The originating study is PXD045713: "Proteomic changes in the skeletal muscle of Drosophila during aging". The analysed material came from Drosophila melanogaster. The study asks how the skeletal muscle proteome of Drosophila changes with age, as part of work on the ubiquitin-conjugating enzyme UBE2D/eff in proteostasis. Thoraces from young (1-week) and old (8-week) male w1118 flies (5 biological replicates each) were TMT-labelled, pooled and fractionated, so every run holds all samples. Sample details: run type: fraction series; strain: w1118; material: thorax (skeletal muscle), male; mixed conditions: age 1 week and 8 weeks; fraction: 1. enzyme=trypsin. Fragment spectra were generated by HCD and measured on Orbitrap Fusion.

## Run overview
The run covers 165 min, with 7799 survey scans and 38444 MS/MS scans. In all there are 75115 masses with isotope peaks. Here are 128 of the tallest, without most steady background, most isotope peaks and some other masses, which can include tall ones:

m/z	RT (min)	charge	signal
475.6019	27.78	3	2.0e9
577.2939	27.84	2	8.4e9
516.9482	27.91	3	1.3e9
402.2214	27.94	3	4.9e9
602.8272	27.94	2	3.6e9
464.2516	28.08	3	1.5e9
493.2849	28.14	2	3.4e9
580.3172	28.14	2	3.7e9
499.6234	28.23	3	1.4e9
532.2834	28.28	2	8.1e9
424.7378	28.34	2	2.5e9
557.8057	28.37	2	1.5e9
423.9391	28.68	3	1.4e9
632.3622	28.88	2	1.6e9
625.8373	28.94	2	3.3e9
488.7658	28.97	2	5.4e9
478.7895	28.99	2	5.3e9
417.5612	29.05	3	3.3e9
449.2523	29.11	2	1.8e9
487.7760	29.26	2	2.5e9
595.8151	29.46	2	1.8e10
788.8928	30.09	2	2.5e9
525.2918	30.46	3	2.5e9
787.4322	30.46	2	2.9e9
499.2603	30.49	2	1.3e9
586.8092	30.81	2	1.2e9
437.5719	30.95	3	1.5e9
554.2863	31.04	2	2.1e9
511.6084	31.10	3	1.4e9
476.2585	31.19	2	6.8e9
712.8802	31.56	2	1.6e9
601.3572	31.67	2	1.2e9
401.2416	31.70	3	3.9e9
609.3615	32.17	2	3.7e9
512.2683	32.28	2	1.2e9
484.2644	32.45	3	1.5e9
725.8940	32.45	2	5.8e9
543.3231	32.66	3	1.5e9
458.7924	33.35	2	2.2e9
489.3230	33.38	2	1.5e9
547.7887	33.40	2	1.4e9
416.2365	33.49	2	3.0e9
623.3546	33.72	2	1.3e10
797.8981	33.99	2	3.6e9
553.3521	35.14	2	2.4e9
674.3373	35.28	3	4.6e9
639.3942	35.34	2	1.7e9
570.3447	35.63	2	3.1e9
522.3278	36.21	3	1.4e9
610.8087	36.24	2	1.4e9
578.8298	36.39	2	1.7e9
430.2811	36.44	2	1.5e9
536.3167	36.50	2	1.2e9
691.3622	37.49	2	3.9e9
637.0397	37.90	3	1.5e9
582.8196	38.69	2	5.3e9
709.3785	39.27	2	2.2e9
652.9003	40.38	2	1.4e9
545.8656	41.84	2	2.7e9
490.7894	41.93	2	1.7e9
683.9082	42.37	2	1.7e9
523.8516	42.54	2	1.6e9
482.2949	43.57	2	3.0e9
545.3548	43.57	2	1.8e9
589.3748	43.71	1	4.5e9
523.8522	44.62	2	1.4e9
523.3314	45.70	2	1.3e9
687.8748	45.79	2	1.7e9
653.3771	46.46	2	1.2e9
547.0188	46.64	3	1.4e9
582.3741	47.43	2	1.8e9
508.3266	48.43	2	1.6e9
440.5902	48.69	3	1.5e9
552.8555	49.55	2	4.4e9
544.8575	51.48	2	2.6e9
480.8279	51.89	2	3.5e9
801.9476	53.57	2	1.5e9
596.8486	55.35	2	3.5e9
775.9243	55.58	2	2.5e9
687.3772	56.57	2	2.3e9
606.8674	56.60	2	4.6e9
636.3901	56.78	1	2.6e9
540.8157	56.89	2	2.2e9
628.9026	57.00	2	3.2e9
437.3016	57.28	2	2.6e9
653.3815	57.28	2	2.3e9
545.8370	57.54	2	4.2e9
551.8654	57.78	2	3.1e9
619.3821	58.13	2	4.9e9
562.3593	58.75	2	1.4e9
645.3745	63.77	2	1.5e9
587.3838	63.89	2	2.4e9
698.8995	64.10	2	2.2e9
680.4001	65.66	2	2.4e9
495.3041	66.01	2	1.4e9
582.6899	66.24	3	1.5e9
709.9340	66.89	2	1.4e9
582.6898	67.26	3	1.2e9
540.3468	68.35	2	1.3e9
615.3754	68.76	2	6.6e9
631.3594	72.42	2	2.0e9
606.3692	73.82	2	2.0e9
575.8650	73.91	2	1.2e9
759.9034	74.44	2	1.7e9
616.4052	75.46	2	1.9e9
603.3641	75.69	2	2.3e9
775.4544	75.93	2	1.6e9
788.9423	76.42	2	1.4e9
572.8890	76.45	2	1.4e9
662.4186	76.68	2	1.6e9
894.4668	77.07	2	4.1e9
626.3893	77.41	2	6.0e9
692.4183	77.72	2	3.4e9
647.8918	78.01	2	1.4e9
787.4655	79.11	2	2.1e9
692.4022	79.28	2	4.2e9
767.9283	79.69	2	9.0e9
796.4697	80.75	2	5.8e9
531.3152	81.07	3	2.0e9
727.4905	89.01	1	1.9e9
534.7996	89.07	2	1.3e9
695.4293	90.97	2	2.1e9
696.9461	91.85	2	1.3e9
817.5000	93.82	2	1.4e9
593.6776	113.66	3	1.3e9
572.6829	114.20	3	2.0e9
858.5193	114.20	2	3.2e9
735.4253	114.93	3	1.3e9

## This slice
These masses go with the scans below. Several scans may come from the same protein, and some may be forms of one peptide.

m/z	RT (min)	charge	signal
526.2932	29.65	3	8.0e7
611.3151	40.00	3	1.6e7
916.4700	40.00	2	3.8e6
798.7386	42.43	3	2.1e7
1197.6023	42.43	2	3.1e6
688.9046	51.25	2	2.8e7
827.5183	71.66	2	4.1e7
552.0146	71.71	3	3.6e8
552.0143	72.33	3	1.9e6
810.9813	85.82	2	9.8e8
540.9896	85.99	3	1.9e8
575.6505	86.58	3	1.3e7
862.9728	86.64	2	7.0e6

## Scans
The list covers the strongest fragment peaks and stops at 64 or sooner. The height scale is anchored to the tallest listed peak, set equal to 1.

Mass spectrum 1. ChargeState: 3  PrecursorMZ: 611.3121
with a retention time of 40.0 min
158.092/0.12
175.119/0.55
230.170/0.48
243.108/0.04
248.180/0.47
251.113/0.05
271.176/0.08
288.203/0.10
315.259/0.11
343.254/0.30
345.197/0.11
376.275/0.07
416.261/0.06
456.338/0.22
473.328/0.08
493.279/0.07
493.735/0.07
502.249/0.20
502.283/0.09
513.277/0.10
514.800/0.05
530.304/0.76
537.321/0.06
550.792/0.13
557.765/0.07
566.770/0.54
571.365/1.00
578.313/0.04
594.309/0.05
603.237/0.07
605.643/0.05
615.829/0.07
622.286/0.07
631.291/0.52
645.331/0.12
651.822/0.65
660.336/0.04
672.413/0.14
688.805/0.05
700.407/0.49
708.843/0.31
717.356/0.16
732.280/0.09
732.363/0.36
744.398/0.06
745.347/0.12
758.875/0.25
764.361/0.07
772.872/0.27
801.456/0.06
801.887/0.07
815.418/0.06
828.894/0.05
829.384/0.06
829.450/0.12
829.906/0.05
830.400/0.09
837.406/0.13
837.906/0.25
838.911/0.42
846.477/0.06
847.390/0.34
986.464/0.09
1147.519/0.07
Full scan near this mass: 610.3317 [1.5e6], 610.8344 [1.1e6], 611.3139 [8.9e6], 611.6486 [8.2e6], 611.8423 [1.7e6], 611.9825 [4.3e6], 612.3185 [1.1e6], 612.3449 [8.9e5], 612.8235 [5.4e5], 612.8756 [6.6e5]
Explained peaks: 175.119 [y1]; 288.203 [y2]; 416.261 [y3]; 530.304 [y4]; 645.331 [y5]; 732.363 [y6]; 847.390 [y7]; 502.249 [y8^2]; 566.770 [y9^2]; 631.291 [y10^2]; 688.805 [y11^2]; 745.347 [y12^2]; 343.254 [b1]; 456.338 [b2]; 571.365 [b3]; 700.407 [b4]; 829.450 [b5]; 493.279 [b6^2]; 550.792 [b7^2]; 594.309 [b8^2]; 651.822 [b9^2]; 708.843 [b10^2]; 772.872 [b11^2]; 158.092 [y1-NH3]; 271.176 [y2-NH3]; 513.277 [y4-NH3]; 829.384 [y7-H2O]; 986.464 [y8-NH3]; 493.735 [y8-NH3^2]; 557.765 [y9-H2O^2]; 622.286 [y10-H2O^2]; 764.361 [b11-NH3^2]; 315.259 [a1]; 672.413 [a4]; 801.456 [a5]; 605.643 [precursor-NH3^3]; 243.108 [NQ internal]; 230.170 [intact tag]
Hits:
1. (tmt)-LLDEERDSDNQLR: highly likely, 90%

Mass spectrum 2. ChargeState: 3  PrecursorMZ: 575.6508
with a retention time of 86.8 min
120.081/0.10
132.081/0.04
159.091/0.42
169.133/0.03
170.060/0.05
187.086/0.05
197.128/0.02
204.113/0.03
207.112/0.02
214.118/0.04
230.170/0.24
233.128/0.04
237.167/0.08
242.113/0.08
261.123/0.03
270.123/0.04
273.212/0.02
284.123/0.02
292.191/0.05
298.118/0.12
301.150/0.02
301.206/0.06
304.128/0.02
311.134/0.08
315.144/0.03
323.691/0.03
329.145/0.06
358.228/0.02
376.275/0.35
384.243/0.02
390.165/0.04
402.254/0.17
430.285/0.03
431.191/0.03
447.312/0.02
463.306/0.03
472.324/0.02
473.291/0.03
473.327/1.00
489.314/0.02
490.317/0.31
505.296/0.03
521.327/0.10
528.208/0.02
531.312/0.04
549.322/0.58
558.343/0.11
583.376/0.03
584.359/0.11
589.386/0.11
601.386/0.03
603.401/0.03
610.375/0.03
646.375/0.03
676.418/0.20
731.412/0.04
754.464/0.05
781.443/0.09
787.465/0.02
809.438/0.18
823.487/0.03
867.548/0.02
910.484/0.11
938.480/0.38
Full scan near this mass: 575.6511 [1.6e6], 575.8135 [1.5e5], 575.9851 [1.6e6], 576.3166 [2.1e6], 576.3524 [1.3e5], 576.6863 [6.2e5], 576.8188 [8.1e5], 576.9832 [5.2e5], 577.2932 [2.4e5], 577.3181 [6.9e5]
Explained peaks: 376.275 [y1]; 473.327 [y2]; 237.167 [y2^2]; 601.386 [y3]; 787.465 [y4]; 301.206 [b1]; 402.254 [b2]; 549.322 [b3]; 646.375 [b4]; 809.438 [b5]; 938.480 [b6]; 583.376 [y3-H2O]; 584.359 [y3-NH3]; 384.243 [b2-H2O]; 531.312 [b3-H2O]; 273.212 [a1]; 521.327 [a3]; 781.443 [a5]; 910.484 [a6]; 233.128 [PY-CO internal]; 261.123 [PY internal]; 315.144 [WQ internal]; 390.165 [PYE internal]; 120.081 [immonium F]; 159.091 [immonium W]; 230.170 [intact tag]
Hits:
1. (tmt)-ATFPYEWQPK(tmt): almost certain, 99%

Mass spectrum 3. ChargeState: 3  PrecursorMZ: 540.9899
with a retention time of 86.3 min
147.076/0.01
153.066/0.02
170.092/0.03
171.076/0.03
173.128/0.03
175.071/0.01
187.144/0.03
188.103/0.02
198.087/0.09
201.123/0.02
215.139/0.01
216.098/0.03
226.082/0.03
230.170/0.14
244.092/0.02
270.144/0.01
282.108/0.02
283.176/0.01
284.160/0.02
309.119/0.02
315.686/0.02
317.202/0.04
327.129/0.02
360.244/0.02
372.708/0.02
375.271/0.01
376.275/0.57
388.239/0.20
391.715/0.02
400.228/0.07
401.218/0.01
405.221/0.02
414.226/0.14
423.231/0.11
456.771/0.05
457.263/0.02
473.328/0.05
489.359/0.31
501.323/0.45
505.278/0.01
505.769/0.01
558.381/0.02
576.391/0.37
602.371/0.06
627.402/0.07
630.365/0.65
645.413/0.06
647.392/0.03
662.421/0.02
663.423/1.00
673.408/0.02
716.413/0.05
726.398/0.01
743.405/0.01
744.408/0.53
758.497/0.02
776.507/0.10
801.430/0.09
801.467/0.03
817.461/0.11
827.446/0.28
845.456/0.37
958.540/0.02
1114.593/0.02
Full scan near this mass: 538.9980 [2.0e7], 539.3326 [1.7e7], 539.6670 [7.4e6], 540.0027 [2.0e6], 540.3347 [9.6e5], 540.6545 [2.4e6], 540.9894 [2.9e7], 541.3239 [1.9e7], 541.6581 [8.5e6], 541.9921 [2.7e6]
Explained peaks: 376.275 [y1]; 489.359 [y2]; 576.391 [y3]; 663.423 [y4]; 776.507 [y5]; 317.202 [b1]; 388.239 [b2]; 501.323 [b3]; 630.365 [b4]; 744.408 [b5]; 845.456 [b6]; 958.540 [b7]; 558.381 [y3-H2O]; 645.413 [y4-H2O]; 758.497 [y5-H2O]; 726.398 [b5-H2O]; 827.446 [b6-H2O]; 1114.593 [b9-H2O]; 360.244 [a2]; 473.328 [a3]; 602.371 [a4]; 716.413 [a5]; 817.461 [a6]; 147.076 [SS-CO internal]; 173.128 [LS-CO internal]; 175.071 [SS internal]; 187.144 [TL-CO internal]; 188.103 [NT-CO internal]; 198.087 [NT-H2O internal]; 201.123 [LS internal]; 215.139 [TL internal]; 216.098 [NT internal]; 226.082 [EN-H2O internal]; 244.092 [EN internal]; 230.170 [intact tag]
Hits:
1. (tmt)-SALENTLSSLK(tmt): almost certain, 99%

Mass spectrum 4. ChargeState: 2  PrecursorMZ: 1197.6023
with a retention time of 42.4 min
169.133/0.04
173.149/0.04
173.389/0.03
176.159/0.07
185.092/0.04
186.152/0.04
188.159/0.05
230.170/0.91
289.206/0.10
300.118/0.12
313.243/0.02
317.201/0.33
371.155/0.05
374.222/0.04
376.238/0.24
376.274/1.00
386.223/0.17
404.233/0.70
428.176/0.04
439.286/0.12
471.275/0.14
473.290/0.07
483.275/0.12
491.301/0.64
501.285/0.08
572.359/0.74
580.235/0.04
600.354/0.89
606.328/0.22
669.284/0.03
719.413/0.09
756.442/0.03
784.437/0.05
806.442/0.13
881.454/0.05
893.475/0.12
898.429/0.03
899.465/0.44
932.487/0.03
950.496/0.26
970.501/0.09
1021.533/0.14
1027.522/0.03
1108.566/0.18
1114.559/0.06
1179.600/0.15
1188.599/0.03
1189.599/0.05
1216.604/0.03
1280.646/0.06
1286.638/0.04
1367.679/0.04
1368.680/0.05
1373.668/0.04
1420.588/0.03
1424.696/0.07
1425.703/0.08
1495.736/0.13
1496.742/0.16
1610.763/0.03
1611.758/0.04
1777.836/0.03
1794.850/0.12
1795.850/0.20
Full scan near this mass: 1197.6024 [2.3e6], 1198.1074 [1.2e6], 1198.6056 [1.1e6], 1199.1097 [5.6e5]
Explained peaks: 376.274 [y1]; 491.301 [y2]; 606.328 [y3]; 719.413 [y4]; 806.442 [y5]; 893.475 [y6]; 950.496 [y7]; 1021.533 [y8]; 1108.566 [y9]; 1179.600 [y10]; 1280.646 [y11]; 1367.679 [y12]; 1424.696 [y13]; 1495.736 [y14]; 1610.763 [y15]; 1794.850 [y17]; 317.201 [b1]; 404.233 [b2]; 501.285 [b3]; 600.354 [b4]; 784.437 [b6]; 899.465 [b7]; 970.501 [b8]; 1027.522 [b9]; 1114.559 [b10]; 1286.638 [b12]; 1373.668 [b13]; 932.487 [y7-H2O]; 1777.836 [y17-NH3]; 386.223 [b2-H2O]; 483.275 [b3-H2O]; 881.454 [b7-H2O]; 289.206 [a1]; 376.238 [a2]; 473.290 [a3]; 572.359 [a4]; 756.442 [a6]; 1188.599 [precursor-H2O^2]; 185.092 [SP internal]; 300.118 [PSD internal]; 371.155 [PSDA internal]; 428.176 [PSDAG internal]; 230.170 [intact tag]; 1368.680 [y12+i]; 1425.703 [y13+i]; 1496.742 [y14+i]; 1611.758 [y15+i]; 1795.850 [y17+i]
Hits:
1. (tmt)-SSPVPSDAGSTASAGSSIDDK(tmt): almost certain, 99%

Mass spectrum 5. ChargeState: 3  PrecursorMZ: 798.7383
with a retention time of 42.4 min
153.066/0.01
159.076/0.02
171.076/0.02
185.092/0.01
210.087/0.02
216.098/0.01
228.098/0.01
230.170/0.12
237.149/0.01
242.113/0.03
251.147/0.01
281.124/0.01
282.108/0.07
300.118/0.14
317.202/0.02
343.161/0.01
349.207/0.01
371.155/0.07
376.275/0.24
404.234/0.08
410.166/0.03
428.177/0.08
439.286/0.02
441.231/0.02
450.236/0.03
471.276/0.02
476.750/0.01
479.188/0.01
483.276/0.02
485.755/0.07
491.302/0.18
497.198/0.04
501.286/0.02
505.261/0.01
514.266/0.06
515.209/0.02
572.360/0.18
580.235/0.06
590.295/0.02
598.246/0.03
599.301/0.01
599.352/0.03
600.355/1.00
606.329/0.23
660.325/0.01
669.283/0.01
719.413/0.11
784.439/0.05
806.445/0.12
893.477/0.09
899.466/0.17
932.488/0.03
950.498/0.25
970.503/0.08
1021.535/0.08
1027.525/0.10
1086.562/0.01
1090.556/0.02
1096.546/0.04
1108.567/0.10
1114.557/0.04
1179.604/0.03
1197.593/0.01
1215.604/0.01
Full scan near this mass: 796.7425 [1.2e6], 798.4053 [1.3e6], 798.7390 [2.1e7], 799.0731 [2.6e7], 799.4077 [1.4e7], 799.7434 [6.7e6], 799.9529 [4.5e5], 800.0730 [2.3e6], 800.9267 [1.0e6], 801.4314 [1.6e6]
The same neutral mass as scan 4, at another charge and at about the same time. The peaks in common include that scan's y3, y4, y5, y6, y7, y8, y9 and y10.
Explained peaks: 376.275 [y1]; 491.302 [y2]; 606.329 [y3]; 719.413 [y4]; 806.445 [y5]; 893.477 [y6]; 950.498 [y7]; 1021.535 [y8]; 1108.567 [y9]; 1179.604 [y10]; 317.202 [b1]; 404.234 [b2]; 501.286 [b3]; 600.355 [b4]; 784.439 [b6]; 899.466 [b7]; 970.503 [b8]; 1027.525 [b9]; 1114.557 [b10]; 1215.604 [b11]; 237.149 [y2-H2O^2]; 932.488 [y7-H2O]; 1090.556 [y9-H2O]; 483.276 [b3-H2O]; 1096.546 [b10-H2O]; 1197.593 [b11-H2O]; 572.360 [a4]; 1086.562 [a10]; 159.076 [AS internal]; 185.092 [SP internal]; 216.098 [AGS internal]; 282.108 [PSD-H2O internal]; 300.118 [PSD internal]; 371.155 [PSDA internal]; 428.177 [PSDAG internal]; 515.209 [PSDAGS internal]; 230.170 [intact tag]
Hits:
1. (tmt)-SSPVPSDAGSTASAGSSIDDK(tmt): almost certain, 99%

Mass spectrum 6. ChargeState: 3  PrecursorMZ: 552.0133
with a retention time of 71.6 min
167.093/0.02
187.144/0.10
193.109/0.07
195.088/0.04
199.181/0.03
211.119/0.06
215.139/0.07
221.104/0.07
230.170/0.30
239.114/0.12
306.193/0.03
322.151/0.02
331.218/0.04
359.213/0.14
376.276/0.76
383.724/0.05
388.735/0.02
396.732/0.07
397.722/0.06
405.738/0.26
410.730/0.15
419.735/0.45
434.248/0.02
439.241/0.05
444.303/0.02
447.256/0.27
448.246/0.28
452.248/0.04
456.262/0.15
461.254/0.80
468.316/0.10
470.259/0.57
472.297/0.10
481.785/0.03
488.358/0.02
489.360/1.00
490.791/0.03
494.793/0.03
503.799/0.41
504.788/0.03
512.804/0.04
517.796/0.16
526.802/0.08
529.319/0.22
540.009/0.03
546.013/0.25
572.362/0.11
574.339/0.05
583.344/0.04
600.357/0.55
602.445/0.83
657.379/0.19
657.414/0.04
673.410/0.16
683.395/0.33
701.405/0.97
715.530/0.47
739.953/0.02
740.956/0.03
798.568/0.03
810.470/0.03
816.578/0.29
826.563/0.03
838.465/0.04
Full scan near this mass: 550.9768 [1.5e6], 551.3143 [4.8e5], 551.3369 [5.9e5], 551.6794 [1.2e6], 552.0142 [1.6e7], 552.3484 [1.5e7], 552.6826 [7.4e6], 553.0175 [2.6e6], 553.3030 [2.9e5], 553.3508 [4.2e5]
Explained peaks: 376.276 [y1]; 489.360 [y2]; 602.445 [y3]; 715.530 [y4]; 816.578 [y5]; 359.213 [b1]; 472.297 [b2]; 529.319 [b3]; 600.357 [b4]; 701.405 [b5]; 838.465 [b6]; 419.735 [b6^2]; 470.259 [b7^2]; 526.802 [b8^2]; 583.344 [b9^2]; 798.568 [y5-H2O]; 468.316 [y6-H2O^2]; 683.395 [b5-H2O]; 410.730 [b6-H2O^2]; 461.254 [b7-H2O^2]; 517.796 [b8-H2O^2]; 574.339 [b9-H2O^2]; 331.218 [a1]; 444.303 [a2]; 572.362 [a4]; 673.410 [a5]; 810.470 [a6]; 546.013 [precursor-H2O^3]; 187.144 [TL-CO internal]; 211.119 [TH-CO internal]; 215.139 [TL internal]; 221.104 [TH-H2O internal]; 239.114 [TH internal]; 230.170 [intact tag]
Hits:
1. (tmt)-ELGATHTLLLK(tmt): almost certain, 99%

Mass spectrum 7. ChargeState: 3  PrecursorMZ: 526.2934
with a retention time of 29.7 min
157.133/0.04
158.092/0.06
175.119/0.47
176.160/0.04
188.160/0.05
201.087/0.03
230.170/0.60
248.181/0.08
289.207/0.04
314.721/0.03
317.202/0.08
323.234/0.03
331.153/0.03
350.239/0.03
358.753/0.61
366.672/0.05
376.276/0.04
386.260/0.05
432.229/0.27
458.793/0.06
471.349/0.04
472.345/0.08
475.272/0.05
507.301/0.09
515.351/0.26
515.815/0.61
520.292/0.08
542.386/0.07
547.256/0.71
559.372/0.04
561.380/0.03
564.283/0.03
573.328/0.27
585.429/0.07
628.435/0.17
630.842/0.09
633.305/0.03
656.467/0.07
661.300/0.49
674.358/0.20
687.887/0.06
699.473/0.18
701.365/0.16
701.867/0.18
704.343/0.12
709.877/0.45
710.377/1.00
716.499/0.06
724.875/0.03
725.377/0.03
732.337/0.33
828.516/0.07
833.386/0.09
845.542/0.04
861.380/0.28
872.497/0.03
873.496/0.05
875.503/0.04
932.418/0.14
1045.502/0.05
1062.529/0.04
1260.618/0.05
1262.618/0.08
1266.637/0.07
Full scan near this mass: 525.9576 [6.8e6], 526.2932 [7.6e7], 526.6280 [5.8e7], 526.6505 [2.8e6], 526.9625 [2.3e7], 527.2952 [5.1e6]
Explained peaks: 175.119 [y1]; 323.234 [y3^2]; 716.499 [y4]; 358.753 [y4^2]; 845.542 [y5]; 732.337 [b6]; 861.380 [b7]; 932.418 [b8]; 1045.502 [b9]; 701.867 [b10^2]; 158.092 [y1-NH3]; 515.351 [y2-NH3]; 628.435 [y3-NH3]; 314.721 [y3-NH3^2]; 699.473 [y4-NH3]; 350.239 [y4-NH3^2]; 828.516 [y5-NH3]; 709.877 [y10-NH3^2]; 520.292 [precursor-H2O^3]; 542.386 [ALK(tmt) internal]; 230.170 [intact tag]
Hits:
1. (ac)-VQTTEMEALK(tmt)R: less likely, 35%

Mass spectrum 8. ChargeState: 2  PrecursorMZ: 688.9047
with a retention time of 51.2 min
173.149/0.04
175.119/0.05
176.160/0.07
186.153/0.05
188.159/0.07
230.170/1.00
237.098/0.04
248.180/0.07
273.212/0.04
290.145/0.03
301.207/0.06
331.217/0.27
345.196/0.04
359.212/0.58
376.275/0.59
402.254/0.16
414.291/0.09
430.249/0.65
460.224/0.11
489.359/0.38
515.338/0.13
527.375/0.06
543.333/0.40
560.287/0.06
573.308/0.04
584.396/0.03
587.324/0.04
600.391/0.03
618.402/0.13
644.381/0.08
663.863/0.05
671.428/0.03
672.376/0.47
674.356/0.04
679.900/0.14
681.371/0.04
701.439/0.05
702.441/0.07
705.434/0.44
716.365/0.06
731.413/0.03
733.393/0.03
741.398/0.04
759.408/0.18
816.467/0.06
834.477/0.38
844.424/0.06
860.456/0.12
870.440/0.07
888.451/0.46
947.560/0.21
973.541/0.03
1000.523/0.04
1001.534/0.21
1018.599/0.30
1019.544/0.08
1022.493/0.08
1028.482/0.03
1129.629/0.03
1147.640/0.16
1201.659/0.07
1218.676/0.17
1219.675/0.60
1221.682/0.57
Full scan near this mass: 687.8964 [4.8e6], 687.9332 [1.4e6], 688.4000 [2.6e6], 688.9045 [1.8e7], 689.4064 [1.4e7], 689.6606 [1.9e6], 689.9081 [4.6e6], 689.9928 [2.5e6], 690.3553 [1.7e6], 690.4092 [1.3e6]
Explained peaks: 376.275 [y1]; 489.359 [y2]; 618.402 [y3]; 705.434 [y4]; 834.477 [y5]; 947.560 [y6]; 1018.599 [y7]; 359.212 [b1]; 430.249 [b2]; 543.333 [b3]; 672.376 [b4]; 759.408 [b5]; 888.451 [b6]; 1001.534 [b7]; 600.391 [y3-H2O]; 816.467 [y5-H2O]; 741.398 [b5-H2O]; 870.440 [b6-H2O]; 331.217 [a1]; 402.254 [a2]; 515.338 [a3]; 644.381 [a4]; 731.413 [a5]; 860.456 [a6]; 973.541 [a7]; 679.900 [precursor-H2O^2]; 230.170 [intact tag]
Hits:
1. (tmt)-EAIESELK(tmt): almost certain, 99%

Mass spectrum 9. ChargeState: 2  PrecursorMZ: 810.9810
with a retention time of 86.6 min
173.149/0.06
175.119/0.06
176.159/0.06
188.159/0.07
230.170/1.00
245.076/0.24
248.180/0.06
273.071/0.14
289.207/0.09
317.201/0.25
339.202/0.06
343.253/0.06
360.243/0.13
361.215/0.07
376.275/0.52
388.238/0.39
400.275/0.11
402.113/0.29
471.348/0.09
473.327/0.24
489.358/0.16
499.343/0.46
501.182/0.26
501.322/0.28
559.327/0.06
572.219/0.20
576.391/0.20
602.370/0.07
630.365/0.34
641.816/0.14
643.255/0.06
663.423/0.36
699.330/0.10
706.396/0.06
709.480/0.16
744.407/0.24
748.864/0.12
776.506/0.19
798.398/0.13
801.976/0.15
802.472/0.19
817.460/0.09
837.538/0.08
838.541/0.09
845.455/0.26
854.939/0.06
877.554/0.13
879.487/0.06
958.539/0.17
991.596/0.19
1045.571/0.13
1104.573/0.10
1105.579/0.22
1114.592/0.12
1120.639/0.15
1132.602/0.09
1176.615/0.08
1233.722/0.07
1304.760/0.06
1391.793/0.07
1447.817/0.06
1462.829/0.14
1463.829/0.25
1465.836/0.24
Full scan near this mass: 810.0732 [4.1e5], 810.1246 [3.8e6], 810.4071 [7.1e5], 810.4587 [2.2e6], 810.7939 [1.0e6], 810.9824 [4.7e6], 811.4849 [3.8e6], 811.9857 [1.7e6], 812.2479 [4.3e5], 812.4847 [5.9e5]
The same neutral mass as scan 3, in a different charge state and at about the same time. The peaks in common include that scan's b5, b6, b7, y1, y2, y3, y4 and y5.
Explained peaks: 376.275 [y1]; 489.358 [y2]; 576.391 [y3]; 663.423 [y4]; 776.506 [y5]; 877.554 [y6]; 991.596 [y7]; 1120.639 [y8]; 1233.722 [y9]; 1304.760 [y10]; 317.201 [b1]; 388.238 [b2]; 501.322 [b3]; 630.365 [b4]; 744.407 [b5]; 845.455 [b6]; 958.539 [b7]; 1045.571 [b8]; 1132.602 [b9]; 471.348 [y2-H2O]; 1114.592 [b9-H2O]; 289.207 [a1]; 360.243 [a2]; 473.327 [a3]; 602.370 [a4]; 817.460 [a6]; 801.976 [precursor-H2O^2]; 802.472 [precursor-NH3^2]; 230.170 [intact tag]
Hits:
1. (tmt)-SALENTLSSLK(tmt): almost certain, 99%

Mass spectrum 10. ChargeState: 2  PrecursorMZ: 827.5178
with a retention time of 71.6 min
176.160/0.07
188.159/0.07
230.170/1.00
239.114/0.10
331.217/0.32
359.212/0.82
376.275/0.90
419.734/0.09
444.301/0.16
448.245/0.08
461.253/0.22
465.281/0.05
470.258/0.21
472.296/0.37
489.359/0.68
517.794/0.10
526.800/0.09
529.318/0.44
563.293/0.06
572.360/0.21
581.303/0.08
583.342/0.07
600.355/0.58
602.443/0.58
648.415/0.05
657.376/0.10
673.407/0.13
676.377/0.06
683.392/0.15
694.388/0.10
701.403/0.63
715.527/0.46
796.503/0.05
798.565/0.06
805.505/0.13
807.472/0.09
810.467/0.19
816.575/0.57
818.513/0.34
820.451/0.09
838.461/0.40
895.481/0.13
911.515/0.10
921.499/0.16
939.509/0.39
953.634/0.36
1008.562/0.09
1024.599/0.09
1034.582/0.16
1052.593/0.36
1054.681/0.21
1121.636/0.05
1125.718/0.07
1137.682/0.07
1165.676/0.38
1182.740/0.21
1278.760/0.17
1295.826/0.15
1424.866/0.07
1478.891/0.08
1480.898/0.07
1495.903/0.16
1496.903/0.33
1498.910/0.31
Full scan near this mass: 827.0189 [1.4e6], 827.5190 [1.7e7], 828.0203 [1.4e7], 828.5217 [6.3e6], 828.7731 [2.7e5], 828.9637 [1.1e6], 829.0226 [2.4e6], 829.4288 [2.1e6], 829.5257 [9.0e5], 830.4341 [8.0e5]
The same neutral mass as scan 6, at another charge and at about the same time. The peaks in common include scan 6's b7^2, b8^2, b9^2, y1, y2, y3, y4 and y5.
Explained peaks: 376.275 [y1]; 489.359 [y2]; 602.443 [y3]; 715.527 [y4]; 816.575 [y5]; 953.634 [y6]; 1054.681 [y7]; 1125.718 [y8]; 1182.740 [y9]; 1295.826 [y10]; 648.415 [y10^2]; 359.212 [b1]; 472.296 [b2]; 529.318 [b3]; 600.355 [b4]; 701.403 [b5]; 838.461 [b6]; 419.734 [b6^2]; 939.509 [b7]; 470.258 [b7^2]; 1052.593 [b8]; 526.800 [b8^2]; 1165.676 [b9]; 583.342 [b9^2]; 1278.760 [b10]; 798.565 [y5-H2O]; 683.392 [b5-H2O]; 820.451 [b6-H2O]; 921.499 [b7-H2O]; 461.253 [b7-H2O^2]; 1034.582 [b8-H2O]; 517.794 [b8-H2O^2]; 331.217 [a1]; 444.301 [a2]; 572.360 [a4]; 673.407 [a5]; 810.467 [a6]; 911.515 [a7]; 1024.599 [a8]; 1137.682 [a9]; 818.513 [precursor-H2O^2]; 239.114 [TH internal]; 465.281 [HTLL internal]; 230.170 [intact tag]
Hits:
1. (tmt)-ELGATHTLLLK(tmt): almost certain, 99%

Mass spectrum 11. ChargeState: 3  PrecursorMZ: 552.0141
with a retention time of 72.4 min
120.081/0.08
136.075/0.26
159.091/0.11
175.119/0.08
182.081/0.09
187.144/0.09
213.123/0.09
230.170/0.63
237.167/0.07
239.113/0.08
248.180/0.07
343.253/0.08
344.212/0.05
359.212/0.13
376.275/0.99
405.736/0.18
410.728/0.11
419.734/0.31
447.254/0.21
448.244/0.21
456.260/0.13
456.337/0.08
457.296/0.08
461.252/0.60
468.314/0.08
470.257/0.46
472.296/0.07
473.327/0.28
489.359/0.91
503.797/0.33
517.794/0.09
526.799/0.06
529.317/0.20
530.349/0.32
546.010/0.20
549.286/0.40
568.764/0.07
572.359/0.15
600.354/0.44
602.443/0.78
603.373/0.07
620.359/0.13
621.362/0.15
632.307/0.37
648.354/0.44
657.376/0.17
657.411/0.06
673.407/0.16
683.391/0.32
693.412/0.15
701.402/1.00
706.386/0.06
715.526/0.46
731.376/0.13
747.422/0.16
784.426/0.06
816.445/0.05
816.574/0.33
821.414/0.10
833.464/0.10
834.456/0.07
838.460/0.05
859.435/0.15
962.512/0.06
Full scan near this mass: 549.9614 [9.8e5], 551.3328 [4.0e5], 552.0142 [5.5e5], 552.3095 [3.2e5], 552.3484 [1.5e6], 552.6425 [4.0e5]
Same neutral mass as scan 10, in a different charge state. Recurring here: that scan's b6^2, b7^2, b8^2, y1, y2, y3, y4 and y5.
Explained peaks: 376.275 [y1]; 489.359 [y2]; 602.443 [y3]; 715.526 [y4]; 816.574 [y5]; 359.212 [b1]; 472.296 [b2]; 529.317 [b3]; 600.354 [b4]; 701.402 [b5]; 838.460 [b6]; 419.734 [b6^2]; 470.257 [b7^2]; 526.799 [b8^2]; 468.314 [y6-H2O^2]; 683.391 [b5-H2O]; 410.728 [b6-H2O^2]; 461.252 [b7-H2O^2]; 517.794 [b8-H2O^2]; 572.359 [a4]; 673.407 [a5]; 546.010 [precursor-H2O^3]; 239.113 [TH internal]; 230.170 [intact tag]
Hits:
1. (tmt)-ELGATHTLLLK(tmt): almost certain, 99%
Looks chimeric with: (tmt)-FGDVVSQYGPK(tmt) (3+, m/z 552.31): 473.327 [y2]; 530.349 [y3]; 549.286 [b3]; 648.354 [b4]; 693.412 [y4]; 747.422 [b5]; 834.456 [b6]; 962.512 [b7]

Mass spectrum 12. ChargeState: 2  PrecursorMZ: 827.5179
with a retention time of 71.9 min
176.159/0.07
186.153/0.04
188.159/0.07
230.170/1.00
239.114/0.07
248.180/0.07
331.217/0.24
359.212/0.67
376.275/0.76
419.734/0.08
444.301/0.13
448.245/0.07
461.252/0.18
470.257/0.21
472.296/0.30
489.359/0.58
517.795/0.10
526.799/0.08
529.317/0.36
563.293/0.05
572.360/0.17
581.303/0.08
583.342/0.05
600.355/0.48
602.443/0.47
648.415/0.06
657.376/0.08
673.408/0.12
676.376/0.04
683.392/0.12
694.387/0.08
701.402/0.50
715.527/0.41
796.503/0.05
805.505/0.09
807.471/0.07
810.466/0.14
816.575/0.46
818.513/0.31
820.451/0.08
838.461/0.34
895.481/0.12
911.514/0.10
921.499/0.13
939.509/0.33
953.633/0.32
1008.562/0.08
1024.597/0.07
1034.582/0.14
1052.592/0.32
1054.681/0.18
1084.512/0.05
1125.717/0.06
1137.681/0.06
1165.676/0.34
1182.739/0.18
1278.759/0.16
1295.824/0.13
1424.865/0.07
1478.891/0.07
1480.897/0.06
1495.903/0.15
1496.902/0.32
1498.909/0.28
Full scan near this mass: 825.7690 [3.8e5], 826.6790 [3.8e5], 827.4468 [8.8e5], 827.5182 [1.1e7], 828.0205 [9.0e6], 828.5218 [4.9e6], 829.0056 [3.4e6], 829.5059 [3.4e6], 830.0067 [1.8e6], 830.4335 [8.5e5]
Same precursor as scan 10 and at about the same time. Recurring here: scan 10's y4, y5, y6, y7, y8, y9, y10 and y10^2.
Explained peaks: 376.275 [y1]; 489.359 [y2]; 602.443 [y3]; 715.527 [y4]; 816.575 [y5]; 953.633 [y6]; 1054.681 [y7]; 1125.717 [y8]; 1182.739 [y9]; 1295.824 [y10]; 648.415 [y10^2]; 359.212 [b1]; 472.296 [b2]; 529.317 [b3]; 600.355 [b4]; 701.402 [b5]; 838.461 [b6]; 419.734 [b6^2]; 939.509 [b7]; 470.257 [b7^2]; 1052.592 [b8]; 526.799 [b8^2]; 1165.676 [b9]; 583.342 [b9^2]; 1278.759 [b10]; 683.392 [b5-H2O]; 820.451 [b6-H2O]; 921.499 [b7-H2O]; 461.252 [b7-H2O^2]; 1034.582 [b8-H2O]; 517.795 [b8-H2O^2]; 331.217 [a1]; 444.301 [a2]; 572.360 [a4]; 673.408 [a5]; 810.466 [a6]; 911.514 [a7]; 1024.597 [a8]; 1137.681 [a9]; 818.513 [precursor-H2O^2]; 239.114 [TH internal]; 230.170 [intact tag]
Hits:
1. (tmt)-ELGATHTLLLK(tmt): almost certain, 99%

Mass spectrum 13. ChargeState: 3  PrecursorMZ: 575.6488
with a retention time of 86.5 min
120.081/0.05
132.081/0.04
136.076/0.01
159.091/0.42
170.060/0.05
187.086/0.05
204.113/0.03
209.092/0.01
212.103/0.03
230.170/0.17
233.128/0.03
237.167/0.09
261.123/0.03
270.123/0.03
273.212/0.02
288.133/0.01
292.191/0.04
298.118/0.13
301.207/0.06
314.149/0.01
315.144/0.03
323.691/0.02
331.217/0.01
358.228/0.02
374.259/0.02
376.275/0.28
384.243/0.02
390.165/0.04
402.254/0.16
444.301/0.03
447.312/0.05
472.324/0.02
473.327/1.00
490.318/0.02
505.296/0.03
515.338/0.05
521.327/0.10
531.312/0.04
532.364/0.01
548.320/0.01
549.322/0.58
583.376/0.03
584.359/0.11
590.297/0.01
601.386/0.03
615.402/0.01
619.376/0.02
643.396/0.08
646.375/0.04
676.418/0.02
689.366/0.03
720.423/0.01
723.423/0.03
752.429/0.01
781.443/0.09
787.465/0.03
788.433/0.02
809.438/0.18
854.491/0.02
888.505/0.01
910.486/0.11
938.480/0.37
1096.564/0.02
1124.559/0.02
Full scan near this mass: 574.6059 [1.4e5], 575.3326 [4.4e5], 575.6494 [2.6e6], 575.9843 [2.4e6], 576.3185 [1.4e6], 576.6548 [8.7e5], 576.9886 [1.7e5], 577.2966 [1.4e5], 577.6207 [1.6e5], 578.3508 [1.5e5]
Same precursor as scan 2 and at about the same time. The peaks in common include that scan's b4, b5, b6, y1, y2, y2^2, y3 and y4.
Explained peaks: 376.275 [y1]; 473.327 [y2]; 237.167 [y2^2]; 601.386 [y3]; 787.465 [y4]; 301.207 [b1]; 402.254 [b2]; 549.322 [b3]; 646.375 [b4]; 809.438 [b5]; 938.480 [b6]; 1124.559 [b7]; 583.376 [y3-H2O]; 584.359 [y3-NH3]; 384.243 [b2-H2O]; 531.312 [b3-H2O]; 273.212 [a1]; 374.259 [a2]; 521.327 [a3]; 781.443 [a5]; 910.486 [a6]; 1096.564 [a7]; 233.128 [PY-CO internal]; 261.123 [PY internal]; 315.144 [WQ internal]; 390.165 [PYE internal]; 120.081 [immonium F]; 136.076 [immonium Y]; 159.091 [immonium W]; 230.170 [intact tag]
Hits:
1. (tmt)-ATFPYEWQPK(tmt): almost certain, 99%

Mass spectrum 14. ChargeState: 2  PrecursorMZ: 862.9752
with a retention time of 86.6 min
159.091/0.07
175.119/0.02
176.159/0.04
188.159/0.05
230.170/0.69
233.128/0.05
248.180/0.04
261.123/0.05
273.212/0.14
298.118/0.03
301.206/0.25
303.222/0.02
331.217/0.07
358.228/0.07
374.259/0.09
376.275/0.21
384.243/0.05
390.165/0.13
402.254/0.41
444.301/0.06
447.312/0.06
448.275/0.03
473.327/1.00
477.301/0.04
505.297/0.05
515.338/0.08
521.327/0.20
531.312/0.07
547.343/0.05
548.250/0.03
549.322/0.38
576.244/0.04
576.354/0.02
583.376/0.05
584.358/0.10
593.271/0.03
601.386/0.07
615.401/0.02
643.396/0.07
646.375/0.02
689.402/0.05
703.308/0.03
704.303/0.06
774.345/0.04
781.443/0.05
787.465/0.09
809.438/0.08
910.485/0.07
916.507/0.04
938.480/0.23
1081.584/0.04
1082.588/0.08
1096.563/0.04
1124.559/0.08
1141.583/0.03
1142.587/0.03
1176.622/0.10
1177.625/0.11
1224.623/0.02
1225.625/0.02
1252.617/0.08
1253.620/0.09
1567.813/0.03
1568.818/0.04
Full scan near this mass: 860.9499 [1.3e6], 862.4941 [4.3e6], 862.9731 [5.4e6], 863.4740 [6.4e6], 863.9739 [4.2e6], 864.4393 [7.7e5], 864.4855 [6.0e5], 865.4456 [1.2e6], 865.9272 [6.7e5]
Same neutral mass as scan 2, at another charge and at about the same time. Recurring here: scan 2's b3, b4, b5, b6, y1, y2, y3 and y4.
Explained peaks: 376.275 [y1]; 473.327 [y2]; 601.386 [y3]; 787.465 [y4]; 916.507 [y5]; 1176.622 [y7]; 301.206 [b1]; 402.254 [b2]; 549.322 [b3]; 646.375 [b4]; 809.438 [b5]; 938.480 [b6]; 1124.559 [b7]; 1252.617 [b8]; 583.376 [y3-H2O]; 584.358 [y3-NH3]; 384.243 [b2-H2O]; 531.312 [b3-H2O]; 273.212 [a1]; 374.259 [a2]; 521.327 [a3]; 781.443 [a5]; 910.485 [a6]; 1096.563 [a7]; 1224.623 [a8]; 233.128 [PY-CO internal]; 261.123 [PY internal]; 390.165 [PYE internal]; 576.244 [PYEW internal]; 704.303 [PYEWQ internal]; 159.091 [immonium W]; 230.170 [intact tag]; 1177.625 [y7+i]; 1225.625 [a8+i]; 1253.620 [b8+i]
Hits:
1. (tmt)-ATFPYEWQPK(tmt): almost certain, 99%

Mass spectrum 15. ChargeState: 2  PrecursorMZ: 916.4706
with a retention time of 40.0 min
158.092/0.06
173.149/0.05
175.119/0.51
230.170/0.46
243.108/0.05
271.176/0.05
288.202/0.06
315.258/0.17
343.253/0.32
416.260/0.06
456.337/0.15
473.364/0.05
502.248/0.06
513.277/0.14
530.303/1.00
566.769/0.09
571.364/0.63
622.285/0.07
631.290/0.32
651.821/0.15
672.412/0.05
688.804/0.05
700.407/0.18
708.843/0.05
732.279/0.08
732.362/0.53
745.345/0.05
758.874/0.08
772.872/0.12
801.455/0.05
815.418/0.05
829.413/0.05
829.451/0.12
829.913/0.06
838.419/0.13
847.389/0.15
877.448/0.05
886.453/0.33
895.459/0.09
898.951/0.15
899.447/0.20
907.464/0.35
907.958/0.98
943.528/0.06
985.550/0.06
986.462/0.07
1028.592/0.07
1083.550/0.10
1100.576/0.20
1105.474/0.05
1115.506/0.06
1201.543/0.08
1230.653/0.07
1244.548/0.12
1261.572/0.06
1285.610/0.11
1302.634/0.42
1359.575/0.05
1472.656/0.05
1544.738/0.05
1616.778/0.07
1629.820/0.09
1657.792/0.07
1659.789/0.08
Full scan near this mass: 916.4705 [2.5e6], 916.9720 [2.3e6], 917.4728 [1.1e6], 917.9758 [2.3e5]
The same neutral mass as scan 1, at another charge and at about the same time. The peaks in common include scan 1's y4, y6, y7, y8^2, y9^2, y10^2, y11^2 and y12^2.
Explained peaks: 175.119 [y1]; 288.202 [y2]; 416.260 [y3]; 530.303 [y4]; 732.362 [y6]; 847.389 [y7]; 502.248 [y8^2]; 566.769 [y9^2]; 1261.572 [y10]; 631.290 [y10^2]; 688.804 [y11^2]; 745.345 [y12^2]; 343.253 [b1]; 456.337 [b2]; 571.364 [b3]; 700.407 [b4]; 829.451 [b5]; 985.550 [b6]; 1100.576 [b7]; 1302.634 [b9]; 651.821 [b9^2]; 708.843 [b10^2]; 1544.738 [b11]; 772.872 [b11^2]; 829.413 [b12^2]; 158.092 [y1-NH3]; 271.176 [y2-NH3]; 513.277 [y4-NH3]; 986.462 [y8-NH3]; 1115.506 [y9-NH3]; 1244.548 [y10-NH3]; 622.285 [y10-H2O^2]; 1359.575 [y11-NH3]; 1472.656 [y12-NH3]; 1083.550 [b7-NH3]; 1285.610 [b9-NH3]; 315.258 [a1]; 672.412 [a4]; 801.455 [a5]; 907.464 [precursor-H2O^2]; 907.958 [precursor-NH3^2]; 243.108 [NQ internal]; 230.170 [intact tag]; 829.913 [b12^2+i]
Hits:
1. (tmt)-LLDEERDSDNQLR: almost certain, 99%

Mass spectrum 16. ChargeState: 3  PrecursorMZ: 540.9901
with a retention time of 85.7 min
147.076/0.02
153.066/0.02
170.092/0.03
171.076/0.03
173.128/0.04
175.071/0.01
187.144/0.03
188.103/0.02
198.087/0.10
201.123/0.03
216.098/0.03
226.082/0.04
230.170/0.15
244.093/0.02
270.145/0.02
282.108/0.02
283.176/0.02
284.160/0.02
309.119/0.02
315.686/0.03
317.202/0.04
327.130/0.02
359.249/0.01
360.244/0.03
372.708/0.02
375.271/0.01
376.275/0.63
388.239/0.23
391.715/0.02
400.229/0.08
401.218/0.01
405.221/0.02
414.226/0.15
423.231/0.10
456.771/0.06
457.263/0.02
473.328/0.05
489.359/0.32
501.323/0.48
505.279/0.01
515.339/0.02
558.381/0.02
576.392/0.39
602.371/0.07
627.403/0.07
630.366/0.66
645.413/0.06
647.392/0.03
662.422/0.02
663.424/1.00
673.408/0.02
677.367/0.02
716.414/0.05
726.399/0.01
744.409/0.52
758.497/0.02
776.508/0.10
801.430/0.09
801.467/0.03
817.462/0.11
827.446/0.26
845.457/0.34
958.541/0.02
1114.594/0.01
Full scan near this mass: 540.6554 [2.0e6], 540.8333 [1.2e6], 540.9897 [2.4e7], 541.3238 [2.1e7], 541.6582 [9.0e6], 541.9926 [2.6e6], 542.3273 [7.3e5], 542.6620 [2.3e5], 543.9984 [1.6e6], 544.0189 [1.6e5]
Same precursor as scan 3. The peaks in common include scan 3's b5, b6, b7, y1, y2, y3, y4 and y5.
Explained peaks: 376.275 [y1]; 489.359 [y2]; 576.392 [y3]; 663.424 [y4]; 776.508 [y5]; 317.202 [b1]; 388.239 [b2]; 501.323 [b3]; 630.366 [b4]; 744.409 [b5]; 845.457 [b6]; 958.541 [b7]; 359.249 [y1-NH3]; 558.381 [y3-H2O]; 645.413 [y4-H2O]; 758.497 [y5-H2O]; 726.399 [b5-H2O]; 827.446 [b6-H2O]; 1114.594 [b9-H2O]; 360.244 [a2]; 473.328 [a3]; 602.371 [a4]; 716.414 [a5]; 817.462 [a6]; 147.076 [SS-CO internal]; 173.128 [LS-CO internal]; 175.071 [SS internal]; 188.103 [NT-CO internal]; 198.087 [NT-H2O internal]; 201.123 [LS internal]; 216.098 [NT internal]; 226.082 [EN-H2O internal]; 244.093 [EN internal]; 230.170 [intact tag]
Hits:
1. (tmt)-SALENTLSSLK(tmt): almost certain, 99%

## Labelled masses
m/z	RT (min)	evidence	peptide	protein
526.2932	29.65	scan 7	(ac)-VQTTEMEALK(tmt)R (only a guess)	nemy, if the peptide is right
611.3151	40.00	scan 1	(tmt)-LLDEERDSDNQLR	ALiX
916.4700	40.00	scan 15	(tmt)-LLDEERDSDNQLR	ALiX
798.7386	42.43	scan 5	(tmt)-SSPVPSDAGSTASAGSSIDDK(tmt)	nemy
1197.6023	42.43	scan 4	(tmt)-SSPVPSDAGSTASAGSSIDDK(tmt)	nemy
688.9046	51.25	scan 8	(tmt)-EAIESELK(tmt)	ALiX
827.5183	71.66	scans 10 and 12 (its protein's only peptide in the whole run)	(tmt)-ELGATHTLLLK(tmt)	Sord1 (rests on one peptide)
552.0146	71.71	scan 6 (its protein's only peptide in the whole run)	(tmt)-ELGATHTLLLK(tmt)	Sord1 (rests on one peptide)
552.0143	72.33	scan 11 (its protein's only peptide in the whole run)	(tmt)-ELGATHTLLLK(tmt)	Sord1 (rests on one peptide)
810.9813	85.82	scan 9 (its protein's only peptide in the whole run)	(tmt)-SALENTLSSLK(tmt)	Ar1 (rests on one peptide)
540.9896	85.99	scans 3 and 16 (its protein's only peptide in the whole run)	(tmt)-SALENTLSSLK(tmt)	Ar1 (rests on one peptide)
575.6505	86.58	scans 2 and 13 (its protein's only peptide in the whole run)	(tmt)-ATFPYEWQPK(tmt)	CDase (rests on one peptide)
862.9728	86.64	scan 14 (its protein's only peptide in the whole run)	(tmt)-ATFPYEWQPK(tmt)	CDase (rests on one peptide)

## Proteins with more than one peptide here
- Scans 1, 8 and 15: 2 peptides of ALG-2 interacting protein X (ALiX, Q9VB05). These scans cover residues 460-472 and 569-576 of its 836 residues.